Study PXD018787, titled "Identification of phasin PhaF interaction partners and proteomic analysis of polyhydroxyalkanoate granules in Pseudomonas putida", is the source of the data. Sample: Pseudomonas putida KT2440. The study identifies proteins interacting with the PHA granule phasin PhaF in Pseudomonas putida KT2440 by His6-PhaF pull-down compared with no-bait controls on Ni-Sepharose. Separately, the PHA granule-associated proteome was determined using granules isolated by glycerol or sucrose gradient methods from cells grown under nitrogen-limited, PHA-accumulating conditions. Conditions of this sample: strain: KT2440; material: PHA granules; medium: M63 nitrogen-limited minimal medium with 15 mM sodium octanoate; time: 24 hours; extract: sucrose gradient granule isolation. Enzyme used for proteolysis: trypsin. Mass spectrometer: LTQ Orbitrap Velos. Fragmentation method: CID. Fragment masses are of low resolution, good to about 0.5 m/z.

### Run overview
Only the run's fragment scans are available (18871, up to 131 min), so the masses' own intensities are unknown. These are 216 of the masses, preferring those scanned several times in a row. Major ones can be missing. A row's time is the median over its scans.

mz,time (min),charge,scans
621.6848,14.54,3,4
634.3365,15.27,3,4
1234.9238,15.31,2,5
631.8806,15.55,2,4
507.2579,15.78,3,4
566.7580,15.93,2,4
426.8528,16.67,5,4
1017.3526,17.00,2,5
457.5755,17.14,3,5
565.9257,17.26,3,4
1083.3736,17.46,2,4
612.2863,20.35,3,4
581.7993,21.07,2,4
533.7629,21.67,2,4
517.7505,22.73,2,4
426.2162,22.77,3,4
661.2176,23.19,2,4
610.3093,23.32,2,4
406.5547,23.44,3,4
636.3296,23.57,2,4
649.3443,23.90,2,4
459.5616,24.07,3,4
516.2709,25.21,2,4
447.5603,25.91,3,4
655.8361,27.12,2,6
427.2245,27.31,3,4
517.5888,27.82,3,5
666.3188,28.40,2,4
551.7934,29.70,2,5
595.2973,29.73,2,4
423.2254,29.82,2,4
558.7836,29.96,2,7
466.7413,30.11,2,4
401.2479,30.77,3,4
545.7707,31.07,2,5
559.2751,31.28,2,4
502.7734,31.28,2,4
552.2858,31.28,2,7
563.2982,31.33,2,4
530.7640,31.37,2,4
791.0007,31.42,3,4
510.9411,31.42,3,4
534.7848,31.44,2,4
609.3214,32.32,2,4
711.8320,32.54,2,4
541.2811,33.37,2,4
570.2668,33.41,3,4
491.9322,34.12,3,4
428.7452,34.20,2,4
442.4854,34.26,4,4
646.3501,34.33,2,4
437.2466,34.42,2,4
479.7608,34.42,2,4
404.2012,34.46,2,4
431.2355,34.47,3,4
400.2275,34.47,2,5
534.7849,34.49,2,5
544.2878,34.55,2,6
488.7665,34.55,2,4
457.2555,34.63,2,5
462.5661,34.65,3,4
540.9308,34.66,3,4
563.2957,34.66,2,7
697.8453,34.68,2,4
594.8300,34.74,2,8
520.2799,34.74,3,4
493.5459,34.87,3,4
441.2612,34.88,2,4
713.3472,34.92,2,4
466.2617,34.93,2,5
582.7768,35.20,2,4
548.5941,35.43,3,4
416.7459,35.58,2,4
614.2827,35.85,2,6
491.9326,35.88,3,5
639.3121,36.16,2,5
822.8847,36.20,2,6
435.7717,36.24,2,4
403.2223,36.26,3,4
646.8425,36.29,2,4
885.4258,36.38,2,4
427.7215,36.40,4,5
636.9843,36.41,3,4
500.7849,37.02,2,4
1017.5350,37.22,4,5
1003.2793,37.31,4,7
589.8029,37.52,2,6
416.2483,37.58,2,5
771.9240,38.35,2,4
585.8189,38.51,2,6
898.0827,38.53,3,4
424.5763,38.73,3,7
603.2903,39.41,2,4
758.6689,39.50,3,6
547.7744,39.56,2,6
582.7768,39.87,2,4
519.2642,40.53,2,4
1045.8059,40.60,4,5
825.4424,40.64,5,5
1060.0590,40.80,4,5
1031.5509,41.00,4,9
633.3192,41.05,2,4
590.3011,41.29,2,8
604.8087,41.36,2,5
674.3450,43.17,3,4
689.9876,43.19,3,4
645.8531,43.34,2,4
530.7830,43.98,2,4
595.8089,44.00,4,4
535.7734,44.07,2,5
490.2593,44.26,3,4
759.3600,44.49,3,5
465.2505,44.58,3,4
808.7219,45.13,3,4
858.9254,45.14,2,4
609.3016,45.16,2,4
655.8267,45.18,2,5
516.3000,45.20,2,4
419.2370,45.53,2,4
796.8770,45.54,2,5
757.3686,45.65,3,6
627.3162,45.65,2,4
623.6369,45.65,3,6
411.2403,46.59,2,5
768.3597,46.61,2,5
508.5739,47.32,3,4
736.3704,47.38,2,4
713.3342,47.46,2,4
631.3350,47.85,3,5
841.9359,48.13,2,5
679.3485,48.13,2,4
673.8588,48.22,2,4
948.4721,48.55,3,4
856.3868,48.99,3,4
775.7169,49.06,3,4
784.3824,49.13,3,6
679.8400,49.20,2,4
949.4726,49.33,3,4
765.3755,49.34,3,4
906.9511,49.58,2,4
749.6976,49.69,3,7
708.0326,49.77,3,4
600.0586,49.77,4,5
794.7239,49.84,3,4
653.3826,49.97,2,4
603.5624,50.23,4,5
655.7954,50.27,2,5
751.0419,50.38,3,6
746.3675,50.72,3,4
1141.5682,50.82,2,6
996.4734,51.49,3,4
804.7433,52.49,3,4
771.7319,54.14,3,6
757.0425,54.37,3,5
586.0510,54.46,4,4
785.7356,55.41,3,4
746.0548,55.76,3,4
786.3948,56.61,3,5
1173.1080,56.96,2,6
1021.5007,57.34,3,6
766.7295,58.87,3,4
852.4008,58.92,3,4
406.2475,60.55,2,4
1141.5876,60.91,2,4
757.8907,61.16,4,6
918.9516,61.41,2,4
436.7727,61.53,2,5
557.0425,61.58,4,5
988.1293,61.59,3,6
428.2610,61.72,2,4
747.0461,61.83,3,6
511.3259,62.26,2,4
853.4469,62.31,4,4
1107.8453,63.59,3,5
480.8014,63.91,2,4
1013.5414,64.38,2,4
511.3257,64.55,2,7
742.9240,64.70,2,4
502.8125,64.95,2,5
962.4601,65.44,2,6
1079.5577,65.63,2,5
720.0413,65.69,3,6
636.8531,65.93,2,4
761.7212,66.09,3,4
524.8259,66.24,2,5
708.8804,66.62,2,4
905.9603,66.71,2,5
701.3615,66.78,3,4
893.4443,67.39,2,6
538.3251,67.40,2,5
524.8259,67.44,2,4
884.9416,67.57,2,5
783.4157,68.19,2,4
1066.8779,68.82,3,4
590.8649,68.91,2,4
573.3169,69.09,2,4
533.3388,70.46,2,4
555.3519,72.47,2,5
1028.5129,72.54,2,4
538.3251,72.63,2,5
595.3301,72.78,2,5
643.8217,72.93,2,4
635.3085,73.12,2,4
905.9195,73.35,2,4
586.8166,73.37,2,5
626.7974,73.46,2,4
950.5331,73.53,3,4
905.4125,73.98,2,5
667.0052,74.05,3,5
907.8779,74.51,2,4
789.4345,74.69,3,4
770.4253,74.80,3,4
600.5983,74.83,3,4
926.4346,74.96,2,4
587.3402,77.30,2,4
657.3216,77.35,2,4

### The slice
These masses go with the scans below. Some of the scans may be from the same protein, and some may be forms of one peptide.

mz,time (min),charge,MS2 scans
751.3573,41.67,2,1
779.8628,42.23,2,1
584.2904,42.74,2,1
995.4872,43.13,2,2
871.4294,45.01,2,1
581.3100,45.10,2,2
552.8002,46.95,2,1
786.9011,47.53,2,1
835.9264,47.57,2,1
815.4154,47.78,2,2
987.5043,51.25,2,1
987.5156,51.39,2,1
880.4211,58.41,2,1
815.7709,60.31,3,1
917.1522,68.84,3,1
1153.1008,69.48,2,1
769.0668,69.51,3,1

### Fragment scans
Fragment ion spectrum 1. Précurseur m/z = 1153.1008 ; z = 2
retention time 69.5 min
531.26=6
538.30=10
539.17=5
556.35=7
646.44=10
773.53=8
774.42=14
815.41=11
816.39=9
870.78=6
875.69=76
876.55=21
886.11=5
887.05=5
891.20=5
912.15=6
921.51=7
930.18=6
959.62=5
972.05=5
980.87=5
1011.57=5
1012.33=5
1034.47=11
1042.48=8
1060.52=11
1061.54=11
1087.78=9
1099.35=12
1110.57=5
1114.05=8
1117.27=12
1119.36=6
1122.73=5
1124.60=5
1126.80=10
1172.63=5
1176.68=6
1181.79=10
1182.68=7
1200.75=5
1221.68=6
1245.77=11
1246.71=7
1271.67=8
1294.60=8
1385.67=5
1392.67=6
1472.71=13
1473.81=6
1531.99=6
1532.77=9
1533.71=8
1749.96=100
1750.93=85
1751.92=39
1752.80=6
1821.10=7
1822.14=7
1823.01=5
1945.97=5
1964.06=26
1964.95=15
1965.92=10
Assignment: QTLAAAPPC(cam)TLFLFGAN(deam)GDLVK (confidence 85%)
Peak identities:
| m/z | ion |
|---|---|
| 531.26 | y5 |
| 646.44 | y6 |
| 774.42 | y8 |
| 921.51 | y9 |
| 1034.47 | y10 |
| 1181.79 | y11 |
| 1294.60 | y12 |
| 1749.96 | y16 |
| 875.69 | y16^2 |
| 1821.10 | y17 |
| 556.35 | b6 |
| 1011.57 | b10 |
| 1124.60 | b11 |
| 1271.67 | b12 |
| 1531.99 | b14 |
| 1945.97 | y19-NH3 |
| 538.30 | b6-H2O |
| 1182.68 | y11 13C |
| 1750.93 | y16 13C |
| 1822.14 | y17 13C |

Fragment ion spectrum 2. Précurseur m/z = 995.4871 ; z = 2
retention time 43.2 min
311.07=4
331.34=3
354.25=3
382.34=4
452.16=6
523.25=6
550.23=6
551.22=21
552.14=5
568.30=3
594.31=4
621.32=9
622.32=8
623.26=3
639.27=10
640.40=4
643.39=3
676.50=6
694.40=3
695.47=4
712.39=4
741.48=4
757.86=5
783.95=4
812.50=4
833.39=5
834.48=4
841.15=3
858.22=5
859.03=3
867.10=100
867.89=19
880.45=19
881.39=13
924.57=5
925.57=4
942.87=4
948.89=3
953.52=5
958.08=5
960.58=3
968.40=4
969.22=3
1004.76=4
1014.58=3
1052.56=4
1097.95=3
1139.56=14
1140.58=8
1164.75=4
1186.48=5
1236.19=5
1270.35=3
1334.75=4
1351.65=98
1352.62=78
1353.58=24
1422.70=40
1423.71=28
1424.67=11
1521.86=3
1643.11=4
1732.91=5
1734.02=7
Assignment: QEPNVAPDSQTETYVALK (confidence 99%)
Peak identities:
| m/z | ion |
|---|---|
| 331.34 | y3 |
| 694.40 | y6 |
| 924.57 | y8 |
| 1052.56 | y9 |
| 1139.56 | y10 |
| 1351.65 | y12 |
| 1422.70 | y13 |
| 1521.86 | y14 |
| 1732.91 | y16 |
| 867.10 | y16^2 |
| 568.30 | b5 |
| 639.27 | b6 |
| 452.16 | b4-NH3 |
| 550.23 | b5-H2O |
| 551.22 | b5-NH3 |
| 621.32 | b6-H2O |
| 833.39 | b8-H2O |
| 552.14 | b5-NH3 13C |
| 640.40 | b6 13C |
| 925.57 | y8 13C |
| 1140.58 | y10 13C |
| 1352.62 | y12 13C |
| 1423.71 | y13 13C |

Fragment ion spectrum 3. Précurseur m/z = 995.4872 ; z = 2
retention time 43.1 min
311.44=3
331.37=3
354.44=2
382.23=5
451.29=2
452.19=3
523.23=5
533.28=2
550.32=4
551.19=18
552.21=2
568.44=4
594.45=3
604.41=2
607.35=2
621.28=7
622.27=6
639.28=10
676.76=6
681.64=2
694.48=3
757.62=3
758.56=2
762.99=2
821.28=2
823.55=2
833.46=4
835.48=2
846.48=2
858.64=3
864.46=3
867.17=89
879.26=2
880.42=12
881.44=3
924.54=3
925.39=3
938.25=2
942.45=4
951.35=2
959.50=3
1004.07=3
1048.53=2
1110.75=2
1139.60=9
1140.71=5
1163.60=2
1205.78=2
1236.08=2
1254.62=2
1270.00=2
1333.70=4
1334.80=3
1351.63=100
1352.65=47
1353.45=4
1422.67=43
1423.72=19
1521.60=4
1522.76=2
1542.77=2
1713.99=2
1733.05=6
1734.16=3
Same precursor as scan 2 and at about the same time. Recurring here: scan 2's b6, y6, y8, y10, y12, y13 and y16^2.
Assignment: QEPNVAPDSQTETYVALK (confidence 99%)
Peak identities:
| m/z | ion |
|---|---|
| 694.48 | y6 |
| 823.55 | y7 |
| 924.54 | y8 |
| 1139.60 | y10 |
| 1254.62 | y11 |
| 1351.63 | y12 |
| 1422.67 | y13 |
| 867.17 | y16^2 |
| 639.28 | b6 |
| 938.25 | b9 |
| 1333.70 | y12-H2O |
| 451.29 | b4-H2O |
| 452.19 | b4-NH3 |
| 550.32 | b5-H2O |
| 551.19 | b5-NH3 |
| 621.28 | b6-H2O |
| 833.46 | b8-H2O |
| 1048.53 | b10-H2O |
| 1542.77 | b14-H2O |
| 552.21 | b5-NH3 13C |
| 1140.71 | y10 13C |
| 1334.80 | y12-H2O 13C |
| 1352.65 | y12 13C |
| 1423.72 | y13 13C |

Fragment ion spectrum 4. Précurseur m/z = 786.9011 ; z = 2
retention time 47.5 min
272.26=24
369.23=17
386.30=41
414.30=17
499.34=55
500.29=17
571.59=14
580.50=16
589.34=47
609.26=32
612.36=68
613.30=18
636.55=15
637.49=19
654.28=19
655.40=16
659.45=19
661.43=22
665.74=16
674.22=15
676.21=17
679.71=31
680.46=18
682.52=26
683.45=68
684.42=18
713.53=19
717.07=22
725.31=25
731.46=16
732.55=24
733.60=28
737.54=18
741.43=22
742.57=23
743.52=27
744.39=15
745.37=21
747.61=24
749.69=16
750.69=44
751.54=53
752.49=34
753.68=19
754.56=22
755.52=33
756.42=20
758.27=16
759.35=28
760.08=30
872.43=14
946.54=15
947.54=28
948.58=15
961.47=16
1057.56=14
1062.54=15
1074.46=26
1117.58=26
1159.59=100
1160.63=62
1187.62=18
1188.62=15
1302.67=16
Assignment: IADNPDYTAIINPR (confidence 99%)
Peak identities:
| m/z | ion |
|---|---|
| 386.30 | y3 |
| 499.34 | y4 |
| 612.36 | y5 |
| 683.45 | y6 |
| 947.54 | y8 |
| 1062.54 | y9 |
| 1159.59 | y10 |
| 580.50 | y10^2 |
| 637.49 | y11^2 |
| 414.30 | b4 |
| 961.47 | b9 |
| 1074.46 | b10 |
| 1187.62 | b11 |
| 369.23 | y3-NH3 |
| 609.26 | b6-NH3 |
| 872.43 | b8-H2O |
| 1057.56 | b10-NH3 |
| 272.26 | y2 or a3 |
| 500.29 | y4 13C |
| 613.30 | y5 13C |
| 684.42 | y6 13C |
| 948.58 | y8 13C |
| 1160.63 | y10 13C |
| 1188.62 | b11 13C |

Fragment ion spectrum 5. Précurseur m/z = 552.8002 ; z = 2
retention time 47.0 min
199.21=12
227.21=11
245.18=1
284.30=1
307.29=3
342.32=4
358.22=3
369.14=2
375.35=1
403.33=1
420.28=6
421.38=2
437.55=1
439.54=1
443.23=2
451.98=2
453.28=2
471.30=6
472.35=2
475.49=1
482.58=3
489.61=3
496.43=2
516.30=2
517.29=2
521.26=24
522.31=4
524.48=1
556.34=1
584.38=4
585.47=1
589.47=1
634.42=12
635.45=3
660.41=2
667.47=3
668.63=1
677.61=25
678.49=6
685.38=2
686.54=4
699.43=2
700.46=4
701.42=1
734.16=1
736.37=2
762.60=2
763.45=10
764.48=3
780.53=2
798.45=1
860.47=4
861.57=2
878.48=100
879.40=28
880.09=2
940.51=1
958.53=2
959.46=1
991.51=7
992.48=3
Assignment: ILDELTLC(cam)K (confidence 99%)
Peak identities:
| m/z | ion |
|---|---|
| 307.29 | y2 |
| 420.28 | y3 |
| 521.26 | y4 |
| 634.42 | y5 |
| 763.45 | y6 |
| 878.48 | y7 |
| 991.51 | y8 |
| 227.21 | b2 |
| 342.32 | b3 |
| 471.30 | b4 |
| 584.38 | b5 |
| 685.38 | b6 |
| 860.47 | y7-H2O |
| 667.47 | b6-H2O |
| 199.21 | a2 |
| 421.38 | y3 13C |
| 472.35 | b4 13C |
| 522.31 | y4 13C |
| 585.47 | b5 13C |
| 635.45 | y5 13C |
| 668.63 | b6-H2O 13C |
| 764.48 | y6 13C |
| 861.57 | y7-H2O 13C |
| 879.40 | y7 13C |
| 992.48 | y8 13C |

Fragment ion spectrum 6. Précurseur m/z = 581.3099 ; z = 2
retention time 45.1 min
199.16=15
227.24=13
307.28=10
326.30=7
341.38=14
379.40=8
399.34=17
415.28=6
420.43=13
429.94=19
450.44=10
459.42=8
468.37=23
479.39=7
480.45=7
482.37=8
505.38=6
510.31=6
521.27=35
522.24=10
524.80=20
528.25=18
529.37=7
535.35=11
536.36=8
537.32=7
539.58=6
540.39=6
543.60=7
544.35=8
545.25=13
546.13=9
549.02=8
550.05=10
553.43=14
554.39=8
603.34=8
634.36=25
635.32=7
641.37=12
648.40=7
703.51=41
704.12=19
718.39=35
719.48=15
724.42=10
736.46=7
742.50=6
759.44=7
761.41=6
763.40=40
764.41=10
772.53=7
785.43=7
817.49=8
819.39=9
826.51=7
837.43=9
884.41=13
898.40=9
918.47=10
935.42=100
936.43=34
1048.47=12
Compared with scan 5, the neutral mass is about 57.02 Da heavier. Shared peaks include scan 5's b2, y2, y4, y5 and y6. Moved by the same mass: scan 5's b3 to 399.34, b4 to 528.25, b5 to 641.37, b6 to 742.50, y7 to 935.42.
Assignment: ILD(cam)ELTLC(cam)K (confidence 75%)
Peak identities:
| m/z | ion |
|---|---|
| 307.28 | y2 |
| 521.27 | y4 |
| 634.36 | y5 |
| 763.40 | y6 |
| 935.42 | y7 |
| 468.37 | y7^2 |
| 1048.47 | y8 |
| 524.80 | y8^2 |
| 227.24 | b2 |
| 399.34 | b3 |
| 528.25 | b4 |
| 641.37 | b5 |
| 742.50 | b6 |
| 510.31 | b4-H2O |
| 724.42 | b6-H2O |
| 837.43 | b7-H2O |
| 199.16 | a2 |
| 522.24 | y4 13C |
| 529.37 | b4 13C |
| 635.32 | y5 13C |
| 764.41 | y6 13C |
| 936.43 | y7 13C |

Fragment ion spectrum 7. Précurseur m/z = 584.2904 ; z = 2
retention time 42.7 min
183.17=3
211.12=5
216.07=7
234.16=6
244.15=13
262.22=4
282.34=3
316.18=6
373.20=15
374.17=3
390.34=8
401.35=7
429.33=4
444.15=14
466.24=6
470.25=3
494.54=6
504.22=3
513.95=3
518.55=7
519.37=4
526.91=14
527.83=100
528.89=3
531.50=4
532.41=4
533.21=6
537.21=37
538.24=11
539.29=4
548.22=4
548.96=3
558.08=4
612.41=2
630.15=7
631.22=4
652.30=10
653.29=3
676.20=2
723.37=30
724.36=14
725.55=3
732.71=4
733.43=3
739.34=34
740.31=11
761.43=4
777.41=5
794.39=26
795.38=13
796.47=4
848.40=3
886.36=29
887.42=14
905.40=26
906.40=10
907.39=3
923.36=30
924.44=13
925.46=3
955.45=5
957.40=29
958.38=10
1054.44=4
Assignment: LPAFSDAYQR (confidence 99%)
Peak identities:
| m/z | ion |
|---|---|
| 466.24 | y3 |
| 537.21 | y4 |
| 652.30 | y5 |
| 739.34 | y6 |
| 886.36 | y7 |
| 444.15 | y7^2 |
| 957.40 | y8 |
| 1054.44 | y9 |
| 527.83 | y9^2 |
| 211.12 | b2 |
| 429.33 | b4 |
| 631.22 | b6 |
| 183.17 | a2 |
| 538.24 | y4 13C |
| 653.29 | y5 13C |
| 740.31 | y6 13C |
| 887.42 | y7 13C |
| 958.38 | y8 13C |

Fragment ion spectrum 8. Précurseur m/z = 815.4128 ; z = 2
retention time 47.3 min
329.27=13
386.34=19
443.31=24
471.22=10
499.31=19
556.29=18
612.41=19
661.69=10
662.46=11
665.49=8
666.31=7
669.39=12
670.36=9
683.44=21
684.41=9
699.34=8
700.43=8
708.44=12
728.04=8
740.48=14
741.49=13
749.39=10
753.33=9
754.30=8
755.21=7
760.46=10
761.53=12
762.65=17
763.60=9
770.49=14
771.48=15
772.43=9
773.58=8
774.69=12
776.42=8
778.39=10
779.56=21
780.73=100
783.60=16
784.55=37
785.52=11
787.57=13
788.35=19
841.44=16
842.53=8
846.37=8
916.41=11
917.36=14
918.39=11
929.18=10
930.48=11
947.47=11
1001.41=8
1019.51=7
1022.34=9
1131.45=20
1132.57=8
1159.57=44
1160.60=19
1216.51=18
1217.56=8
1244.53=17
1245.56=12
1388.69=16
Against scan 4, the neutral mass is about 57.02 Da heavier. The peaks in common include that scan's y3, y4, y5 and y10. Shifted by that mass: scan 4's b4 to 471.22, b10 to 1131.45, b11 to 1244.53.
Assignment: (cam)-IADNPDYTAIINPR (confidence 65%)
Peak identities:
| m/z | ion |
|---|---|
| 386.34 | y3 |
| 499.31 | y4 |
| 612.41 | y5 |
| 784.55 | y7 |
| 1159.57 | y10 |
| 1388.69 | y12 |
| 471.22 | b4 |
| 846.37 | b7 |
| 1131.45 | b10 |
| 1244.53 | b11 |
| 1001.41 | b9-NH3 |
| 329.27 | a3 |
| 443.31 | a4 |
| 683.44 | y6 or b6 |
| 930.48 | b8-NH3 or y8-NH3 |
| 947.47 | b8 or y8 |
| 785.52 | y7 13C |
| 1132.57 | b10 13C |
| 1160.60 | y10 13C |
| 1245.56 | b11 13C |

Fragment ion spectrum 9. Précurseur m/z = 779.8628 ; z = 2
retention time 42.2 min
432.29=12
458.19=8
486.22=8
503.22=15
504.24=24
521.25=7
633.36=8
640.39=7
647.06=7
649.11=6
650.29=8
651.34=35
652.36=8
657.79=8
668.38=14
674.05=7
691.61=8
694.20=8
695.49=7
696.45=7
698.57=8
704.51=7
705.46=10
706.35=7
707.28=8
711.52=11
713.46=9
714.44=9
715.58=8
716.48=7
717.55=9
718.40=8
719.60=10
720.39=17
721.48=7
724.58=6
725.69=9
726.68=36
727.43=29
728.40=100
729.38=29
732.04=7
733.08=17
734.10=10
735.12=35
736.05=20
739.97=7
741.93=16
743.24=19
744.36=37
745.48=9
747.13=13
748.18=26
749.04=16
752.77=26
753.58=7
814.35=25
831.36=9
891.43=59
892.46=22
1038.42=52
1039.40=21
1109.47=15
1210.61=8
Assignment: unknown

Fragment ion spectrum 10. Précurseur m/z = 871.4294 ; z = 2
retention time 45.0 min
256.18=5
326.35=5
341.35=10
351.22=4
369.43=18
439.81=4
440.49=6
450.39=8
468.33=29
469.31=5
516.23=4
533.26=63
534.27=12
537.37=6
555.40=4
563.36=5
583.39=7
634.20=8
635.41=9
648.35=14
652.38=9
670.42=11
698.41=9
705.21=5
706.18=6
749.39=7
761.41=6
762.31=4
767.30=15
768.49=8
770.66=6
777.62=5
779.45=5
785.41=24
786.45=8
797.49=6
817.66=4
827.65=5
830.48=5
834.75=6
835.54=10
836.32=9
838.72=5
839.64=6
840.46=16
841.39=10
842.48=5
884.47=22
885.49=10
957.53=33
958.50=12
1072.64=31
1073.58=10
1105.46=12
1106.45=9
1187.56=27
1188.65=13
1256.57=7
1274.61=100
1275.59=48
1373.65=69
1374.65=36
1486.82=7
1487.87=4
Assignment: SPAIVSDDVPLDSAAER (confidence 99%)
Peak identities:
| m/z | ion |
|---|---|
| 533.26 | y5 |
| 648.35 | y6 |
| 761.41 | y7 |
| 957.53 | y9 |
| 1072.64 | y10 |
| 1187.56 | y11 |
| 1274.61 | y12 |
| 1373.65 | y13 |
| 1486.82 | y14 |
| 779.45 | y15^2 |
| 256.18 | b3 |
| 369.43 | b4 |
| 468.33 | b5 |
| 555.40 | b6 |
| 670.42 | b7 |
| 785.41 | b8 |
| 884.47 | b9 |
| 516.23 | y5-NH3 |
| 840.46 | y8-H2O |
| 1256.57 | y12-H2O |
| 351.22 | b4-H2O |
| 450.39 | b5-H2O |
| 537.37 | b6-H2O |
| 652.38 | b7-H2O |
| 767.30 | b8-H2O |
| 341.35 | a4 |
| 469.31 | b5 13C |
| 534.27 | y5 13C |
| 768.49 | b8-H2O 13C |
| 786.45 | b8 13C |
| 841.39 | y8-H2O 13C |
| 885.49 | b9 13C |
| 958.50 | y9 13C |
| 1073.58 | y10 13C |
| 1188.65 | y11 13C |
| 1275.59 | y12 13C |
| 1374.65 | y13 13C |
| 1487.87 | y14 13C |

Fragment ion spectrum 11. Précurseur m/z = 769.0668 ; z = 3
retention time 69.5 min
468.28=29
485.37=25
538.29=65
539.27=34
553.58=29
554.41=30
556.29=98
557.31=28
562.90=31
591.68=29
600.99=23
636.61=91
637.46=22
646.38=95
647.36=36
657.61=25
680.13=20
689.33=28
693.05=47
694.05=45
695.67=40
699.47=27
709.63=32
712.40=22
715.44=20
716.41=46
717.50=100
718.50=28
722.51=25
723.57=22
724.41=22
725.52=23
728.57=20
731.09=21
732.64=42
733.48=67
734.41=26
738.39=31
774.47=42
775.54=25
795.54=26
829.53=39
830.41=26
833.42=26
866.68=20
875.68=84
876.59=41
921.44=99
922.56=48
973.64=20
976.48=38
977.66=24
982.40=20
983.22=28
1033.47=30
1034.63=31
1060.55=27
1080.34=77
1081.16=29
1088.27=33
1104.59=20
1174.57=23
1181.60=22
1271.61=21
Same neutral mass as scan 1, at another charge and at about the same time. The peaks in common include that scan's b6, b12, y6, y8, y9, y10, y11 and y16^2.
Assignment: QTLAAAPPC(cam)TLFLFGAN(deam)GDLVK (confidence 80%)
Peak identities:
| m/z | ion |
|---|---|
| 646.38 | y6 |
| 717.50 | y7 |
| 774.47 | y8 |
| 921.44 | y9 |
| 1034.63 | y10 |
| 1181.60 | y11 |
| 591.68 | y11^2 |
| 875.68 | y16^2 |
| 982.40 | y19^2 |
| 485.37 | b5 |
| 556.29 | b6 |
| 562.90 | b11^2 |
| 1271.61 | b12 |
| 636.61 | b12^2 |
| 693.05 | b13^2 |
| 1080.34 | b21^2 |
| 866.68 | y16-H2O^2 |
| 468.28 | b5-NH3 |
| 538.29 | b6-H2O |
| 722.51 | a8 |
| 557.31 | b6 13C |
| 647.36 | y6 13C |
| 718.50 | y7 13C |
| 775.54 | y8 13C |
| 922.56 | y9 13C |

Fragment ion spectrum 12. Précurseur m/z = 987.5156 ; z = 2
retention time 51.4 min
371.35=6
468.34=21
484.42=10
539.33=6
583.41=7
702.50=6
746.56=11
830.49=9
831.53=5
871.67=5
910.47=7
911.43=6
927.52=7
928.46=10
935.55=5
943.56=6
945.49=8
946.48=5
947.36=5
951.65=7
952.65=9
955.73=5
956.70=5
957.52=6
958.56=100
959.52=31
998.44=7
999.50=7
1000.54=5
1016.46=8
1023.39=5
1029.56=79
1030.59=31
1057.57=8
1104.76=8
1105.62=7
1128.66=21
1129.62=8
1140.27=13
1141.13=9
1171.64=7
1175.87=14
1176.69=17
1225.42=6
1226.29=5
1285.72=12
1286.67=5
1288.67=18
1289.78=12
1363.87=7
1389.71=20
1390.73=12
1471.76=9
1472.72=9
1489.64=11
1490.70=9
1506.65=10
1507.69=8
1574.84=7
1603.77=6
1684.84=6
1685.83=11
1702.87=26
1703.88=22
Assignment: TLNAGQTC(cam)VAPDYVLVPR (confidence 90%)
Peak identities:
| m/z | ion |
|---|---|
| 371.35 | y3 |
| 484.42 | y4 |
| 583.41 | y5 |
| 746.56 | y6 |
| 958.56 | y8 |
| 1029.56 | y9 |
| 1128.66 | y10 |
| 1288.67 | y11 |
| 1389.71 | y12 |
| 1574.84 | y14 |
| 945.49 | b9 |
| 1016.46 | b10 |
| 1603.77 | b15 |
| 1702.87 | b16 |
| 927.52 | b9-H2O |
| 928.46 | b9-NH3 |
| 998.44 | b10-H2O |
| 999.50 | b10-NH3 |
| 1684.84 | b16-H2O |
| 1685.83 | b16-NH3 |
| 946.48 | b9 13C |
| 959.52 | y8 13C |
| 1000.54 | b10-NH3 13C |
| 1030.59 | y9 13C |
| 1129.62 | y10 13C |
| 1289.78 | y11 13C |
| 1390.73 | y12 13C |
| 1703.88 | b16 13C |

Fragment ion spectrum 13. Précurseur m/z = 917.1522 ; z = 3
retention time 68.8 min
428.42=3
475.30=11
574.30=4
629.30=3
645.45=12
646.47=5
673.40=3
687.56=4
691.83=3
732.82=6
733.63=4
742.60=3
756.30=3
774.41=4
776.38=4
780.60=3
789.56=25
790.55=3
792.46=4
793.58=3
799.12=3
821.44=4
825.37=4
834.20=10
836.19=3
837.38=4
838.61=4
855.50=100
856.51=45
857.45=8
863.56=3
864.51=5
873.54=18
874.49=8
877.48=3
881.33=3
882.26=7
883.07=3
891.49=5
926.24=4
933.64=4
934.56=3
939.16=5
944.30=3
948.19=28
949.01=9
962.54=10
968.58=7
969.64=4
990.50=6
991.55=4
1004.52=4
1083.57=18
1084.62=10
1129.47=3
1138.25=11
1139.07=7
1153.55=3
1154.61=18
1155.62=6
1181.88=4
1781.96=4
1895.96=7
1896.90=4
Assignment: QLASTGAYVAGSQFTLADIPIGLSVNR (confidence 90%)
Peak identities:
| m/z | ion |
|---|---|
| 475.30 | y4 |
| 645.45 | y6 |
| 855.50 | y8 |
| 428.42 | y8^2 |
| 968.58 | y9 |
| 1083.57 | y10 |
| 1154.61 | y11 |
| 629.30 | b7 |
| 792.46 | b8 |
| 891.49 | b9 |
| 962.54 | b10 |
| 834.20 | b17^2 |
| 1781.96 | b18 |
| 948.19 | b19^2 |
| 1138.25 | b23^2 |
| 1181.88 | b24^2 |
| 774.41 | b8-H2O |
| 873.54 | b9-H2O |
| 789.56 | b16-H2O^2 |
| 939.16 | b19-H2O^2 |
| 646.47 | y6 13C |
| 856.51 | y8 13C |
| 969.64 | y9 13C |
| 1084.62 | y10 13C |
| 1155.62 | y11 13C |

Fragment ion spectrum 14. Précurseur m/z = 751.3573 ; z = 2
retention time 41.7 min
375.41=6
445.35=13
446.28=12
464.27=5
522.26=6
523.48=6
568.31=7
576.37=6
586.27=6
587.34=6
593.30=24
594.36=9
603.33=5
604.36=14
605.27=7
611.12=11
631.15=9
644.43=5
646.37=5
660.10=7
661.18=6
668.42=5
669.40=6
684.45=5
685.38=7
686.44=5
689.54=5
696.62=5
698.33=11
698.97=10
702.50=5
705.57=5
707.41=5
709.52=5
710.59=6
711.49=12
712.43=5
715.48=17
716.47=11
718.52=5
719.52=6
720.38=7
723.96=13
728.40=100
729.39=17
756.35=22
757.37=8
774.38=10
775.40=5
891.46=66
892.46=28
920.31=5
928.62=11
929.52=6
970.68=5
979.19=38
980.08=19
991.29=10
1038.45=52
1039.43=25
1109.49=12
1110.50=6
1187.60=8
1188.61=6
Assignment: YGATAFYPGEAQAR (confidence 99%)
Peak identities:
| m/z | ion |
|---|---|
| 445.35 | y4 |
| 631.15 | y6 |
| 728.40 | y7 |
| 891.46 | y8 |
| 1038.45 | y9 |
| 1109.49 | y10 |
| 464.27 | b5 |
| 611.12 | b6 |
| 774.38 | b7 |
| 928.62 | b9 |
| 593.30 | b6-H2O |
| 756.35 | b7-H2O |
| 594.36 | b6-H2O 13C |
| 729.39 | y7 13C |
| 757.37 | b7-H2O 13C |
| 775.40 | b7 13C |
| 892.46 | y8 13C |
| 929.52 | b9 13C |

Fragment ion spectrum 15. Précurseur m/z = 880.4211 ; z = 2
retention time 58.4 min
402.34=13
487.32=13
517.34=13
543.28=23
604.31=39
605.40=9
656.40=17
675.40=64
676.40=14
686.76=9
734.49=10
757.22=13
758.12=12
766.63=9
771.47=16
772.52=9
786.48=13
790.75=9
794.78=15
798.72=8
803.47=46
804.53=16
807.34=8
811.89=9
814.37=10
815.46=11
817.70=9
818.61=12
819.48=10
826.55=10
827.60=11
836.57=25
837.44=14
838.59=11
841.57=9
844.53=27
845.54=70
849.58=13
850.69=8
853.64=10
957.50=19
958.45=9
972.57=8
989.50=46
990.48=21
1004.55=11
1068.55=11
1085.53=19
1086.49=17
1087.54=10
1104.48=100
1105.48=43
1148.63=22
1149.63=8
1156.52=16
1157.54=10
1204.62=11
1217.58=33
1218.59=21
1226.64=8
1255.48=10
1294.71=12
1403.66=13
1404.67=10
Assignment: IDQWIDWQASDLNR (confidence 99%)
Peak identities:
| m/z | ion |
|---|---|
| 517.34 | y4 |
| 604.31 | y5 |
| 675.40 | y6 |
| 803.47 | y7 |
| 989.50 | y8 |
| 1104.48 | y9 |
| 1217.58 | y10 |
| 1403.66 | y11 |
| 766.63 | y12^2 |
| 543.28 | b4 |
| 656.40 | b5 |
| 771.47 | b6 |
| 957.50 | b7 |
| 1085.53 | b8 |
| 1156.52 | b9 |
| 1068.55 | b8-NH3 |
| 1226.64 | b10-NH3 |
| 402.34 | y3 or y7^2 |
| 605.40 | y5 13C |
| 676.40 | y6 13C |
| 772.52 | b6 13C |
| 804.53 | y7 13C |
| 958.45 | b7 13C |
| 990.48 | y8 13C |
| 1105.48 | y9 13C |
| 1157.54 | b9 13C |
| 1218.59 | y10 13C |
| 1404.67 | y11 13C |

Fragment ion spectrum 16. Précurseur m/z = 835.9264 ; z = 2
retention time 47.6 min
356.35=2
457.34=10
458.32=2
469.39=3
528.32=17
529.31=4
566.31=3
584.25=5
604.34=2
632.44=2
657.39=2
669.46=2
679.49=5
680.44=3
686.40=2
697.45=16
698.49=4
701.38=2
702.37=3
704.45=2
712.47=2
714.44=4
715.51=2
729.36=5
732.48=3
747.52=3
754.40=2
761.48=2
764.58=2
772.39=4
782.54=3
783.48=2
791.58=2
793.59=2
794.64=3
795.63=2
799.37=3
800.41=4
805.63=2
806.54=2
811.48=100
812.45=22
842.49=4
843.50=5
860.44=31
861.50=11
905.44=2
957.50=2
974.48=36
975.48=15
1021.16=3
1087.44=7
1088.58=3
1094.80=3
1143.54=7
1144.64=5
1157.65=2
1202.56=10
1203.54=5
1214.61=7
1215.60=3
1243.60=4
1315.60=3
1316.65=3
Assignment: GAQVLDLYPGEAPQGR (confidence 99%)
Peak identities:
| m/z | ion |
|---|---|
| 457.34 | y4 |
| 528.32 | y5 |
| 657.39 | y6 |
| 714.44 | y7 |
| 811.48 | y8 |
| 974.48 | y9 |
| 1202.56 | y11 |
| 1315.60 | y12 |
| 469.39 | b5 |
| 584.25 | b6 |
| 697.45 | b7 |
| 860.44 | b8 |
| 1143.54 | b11 |
| 1214.61 | b12 |
| 566.31 | b6-H2O |
| 679.49 | b7-H2O |
| 842.49 | b8-H2O |
| 843.50 | b8-NH3 |
| 669.46 | a7 |
| 458.32 | y4 13C |
| 529.31 | y5 13C |
| 698.49 | b7 13C |
| 715.51 | y7 13C |
| 812.45 | y8 13C |
| 861.50 | b8 13C |
| 975.48 | y9 13C |
| 1144.64 | b11 13C |
| 1203.54 | y11 13C |
| 1215.60 | b12 13C |
| 1316.65 | y12 13C |

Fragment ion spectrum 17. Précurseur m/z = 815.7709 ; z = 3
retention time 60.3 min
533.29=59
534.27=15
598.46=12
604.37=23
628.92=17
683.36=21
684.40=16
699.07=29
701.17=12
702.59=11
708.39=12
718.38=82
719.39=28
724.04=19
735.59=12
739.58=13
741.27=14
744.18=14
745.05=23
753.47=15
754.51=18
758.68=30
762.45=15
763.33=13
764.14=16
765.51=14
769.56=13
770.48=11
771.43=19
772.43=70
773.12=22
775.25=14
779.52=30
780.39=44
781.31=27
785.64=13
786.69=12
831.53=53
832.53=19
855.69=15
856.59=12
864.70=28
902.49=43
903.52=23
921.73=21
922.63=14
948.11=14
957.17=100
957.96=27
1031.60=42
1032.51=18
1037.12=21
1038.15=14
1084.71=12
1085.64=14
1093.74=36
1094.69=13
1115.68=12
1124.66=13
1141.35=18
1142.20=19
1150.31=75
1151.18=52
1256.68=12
Assignment: VVVEKPFGTDLASAEALNAC(cam)LLK (confidence 99%)
Peak identities:
| m/z | ion |
|---|---|
| 533.29 | y4 |
| 604.37 | y5 |
| 718.38 | y6 |
| 831.53 | y7 |
| 902.49 | y8 |
| 1031.60 | y9 |
| 745.05 | y14^2 |
| 1256.68 | b12 |
| 628.92 | b12^2 |
| 772.43 | b15^2 |
| 864.70 | b17^2 |
| 921.73 | b18^2 |
| 957.17 | b19^2 |
| 1037.12 | b20^2 |
| 1093.74 | b21^2 |
| 1150.31 | b22^2 |
| 948.11 | b19-H2O^2 |
| 534.27 | y4 13C |
| 719.39 | y6 13C |
| 832.53 | y7 13C |
| 903.52 | y8 13C |
| 1032.51 | y9 13C |

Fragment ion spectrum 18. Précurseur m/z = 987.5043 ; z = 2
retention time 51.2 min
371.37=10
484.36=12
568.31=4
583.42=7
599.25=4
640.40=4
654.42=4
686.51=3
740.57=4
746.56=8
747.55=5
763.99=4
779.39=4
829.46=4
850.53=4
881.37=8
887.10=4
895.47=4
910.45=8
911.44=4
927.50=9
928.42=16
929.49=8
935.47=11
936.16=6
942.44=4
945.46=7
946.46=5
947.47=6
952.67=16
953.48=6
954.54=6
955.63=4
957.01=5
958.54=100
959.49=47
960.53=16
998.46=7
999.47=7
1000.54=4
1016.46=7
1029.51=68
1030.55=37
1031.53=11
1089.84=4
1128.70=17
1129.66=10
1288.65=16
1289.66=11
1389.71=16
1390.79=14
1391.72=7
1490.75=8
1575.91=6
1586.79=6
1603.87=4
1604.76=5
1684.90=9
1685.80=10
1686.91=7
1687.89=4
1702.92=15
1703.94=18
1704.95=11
Same precursor as scan 12 and at about the same time. The peaks in common include that scan's y4, y5, y6, y8, y9, y10, y11 and y12.
Assignment: TLNAGQTC(cam)VAPDYVLVPR (confidence 99%)
Peak identities:
| m/z | ion |
|---|---|
| 371.37 | y3 |
| 484.36 | y4 |
| 583.42 | y5 |
| 746.56 | y6 |
| 958.54 | y8 |
| 1029.51 | y9 |
| 1128.70 | y10 |
| 1288.65 | y11 |
| 1389.71 | y12 |
| 945.46 | b9 |
| 1016.46 | b10 |
| 1490.75 | b14 |
| 1603.87 | b15 |
| 1702.92 | b16 |
| 568.31 | b6-NH3 |
| 829.46 | b8-NH3 |
| 927.50 | b9-H2O |
| 928.42 | b9-NH3 |
| 998.46 | b10-H2O |
| 999.47 | b10-NH3 |
| 1586.79 | b15-NH3 |
| 1684.90 | b16-H2O |
| 1575.91 | a15 |
| 747.55 | y6 13C |
| 929.49 | b9-NH3 13C |
| 946.46 | b9 13C |
| 959.49 | y8 13C |
| 1000.54 | b10-NH3 13C |
| 1030.55 | y9 13C |
| 1129.66 | y10 13C |
| 1289.66 | y11 13C |
| 1390.79 | y12 13C |
| 1604.76 | b15 13C |
| 1685.80 | b16-H2O 13C |
| 1703.94 | b16 13C |

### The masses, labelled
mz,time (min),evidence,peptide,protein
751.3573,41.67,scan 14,YGATAFYPGEAQAR,Glutathione S-transferase family protein (Q88JW1)
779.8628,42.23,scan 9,unlabelled,-
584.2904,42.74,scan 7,LPAFSDAYQR,calB
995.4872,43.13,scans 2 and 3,QEPNVAPDSQTETYVALK,zwfB
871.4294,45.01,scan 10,SPAIVSDDVPLDSAAER,calB
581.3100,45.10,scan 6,ILD(cam)ELTLC(cam)K (uncertain),-
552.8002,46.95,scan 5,ILDELTLC(cam)K,-
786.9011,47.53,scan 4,IADNPDYTAIINPR,calB
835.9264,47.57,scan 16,GAQVLDLYPGEAPQGR,calB
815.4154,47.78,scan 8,(cam)-IADNPDYTAIINPR (uncertain),"calB, if the peptide is right"
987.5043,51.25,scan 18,TLNAGQTC(cam)VAPDYVLVPR,calB
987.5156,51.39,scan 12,TLNAGQTC(cam)VAPDYVLVPR,calB
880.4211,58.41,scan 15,IDQWIDWQASDLNR,Glutathione S-transferase family protein (Q88JW1)
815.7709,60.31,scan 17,VVVEKPFGTDLASAEALNAC(cam)LLK,zwfB
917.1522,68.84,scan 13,QLASTGAYVAGSQFTLADIPIGLSVNR,Glutathione S-transferase family protein (Q88JW1)
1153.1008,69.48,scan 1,QTLAAAPPC(cam)TLFLFGAN(deam)GDLVK,zwfB
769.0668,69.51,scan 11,QTLAAAPPC(cam)TLFLFGAN(deam)GDLVK (uncertain),"zwfB, if the peptide is right"

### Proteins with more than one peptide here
- Scans 1, 2, 3 and 17: 3 peptides of Glucose-6-phosphate 1-dehydrogenase (zwfB, Q88FP7). These scans cover residues 4-25, 156-178 and 316-333 of its 501 residues. Scan 11 may belong here too.
- Scans 4, 7, 10, 12, 16 and 18: 5 peptides of Aldehyde dehydrogenase (calB, Q88CR0). These scans cover residues 228-244, 250-267, 270-279, 288-301 and 317-332 of its 476 residues. Scan 8 may belong here too.
- Scans 13, 14 and 15: 3 peptides of Glutathione S-transferase family protein (PP_2536, Q88JW1). These scans cover residues 77-90, 93-106 and 145-171 of its 207 residues.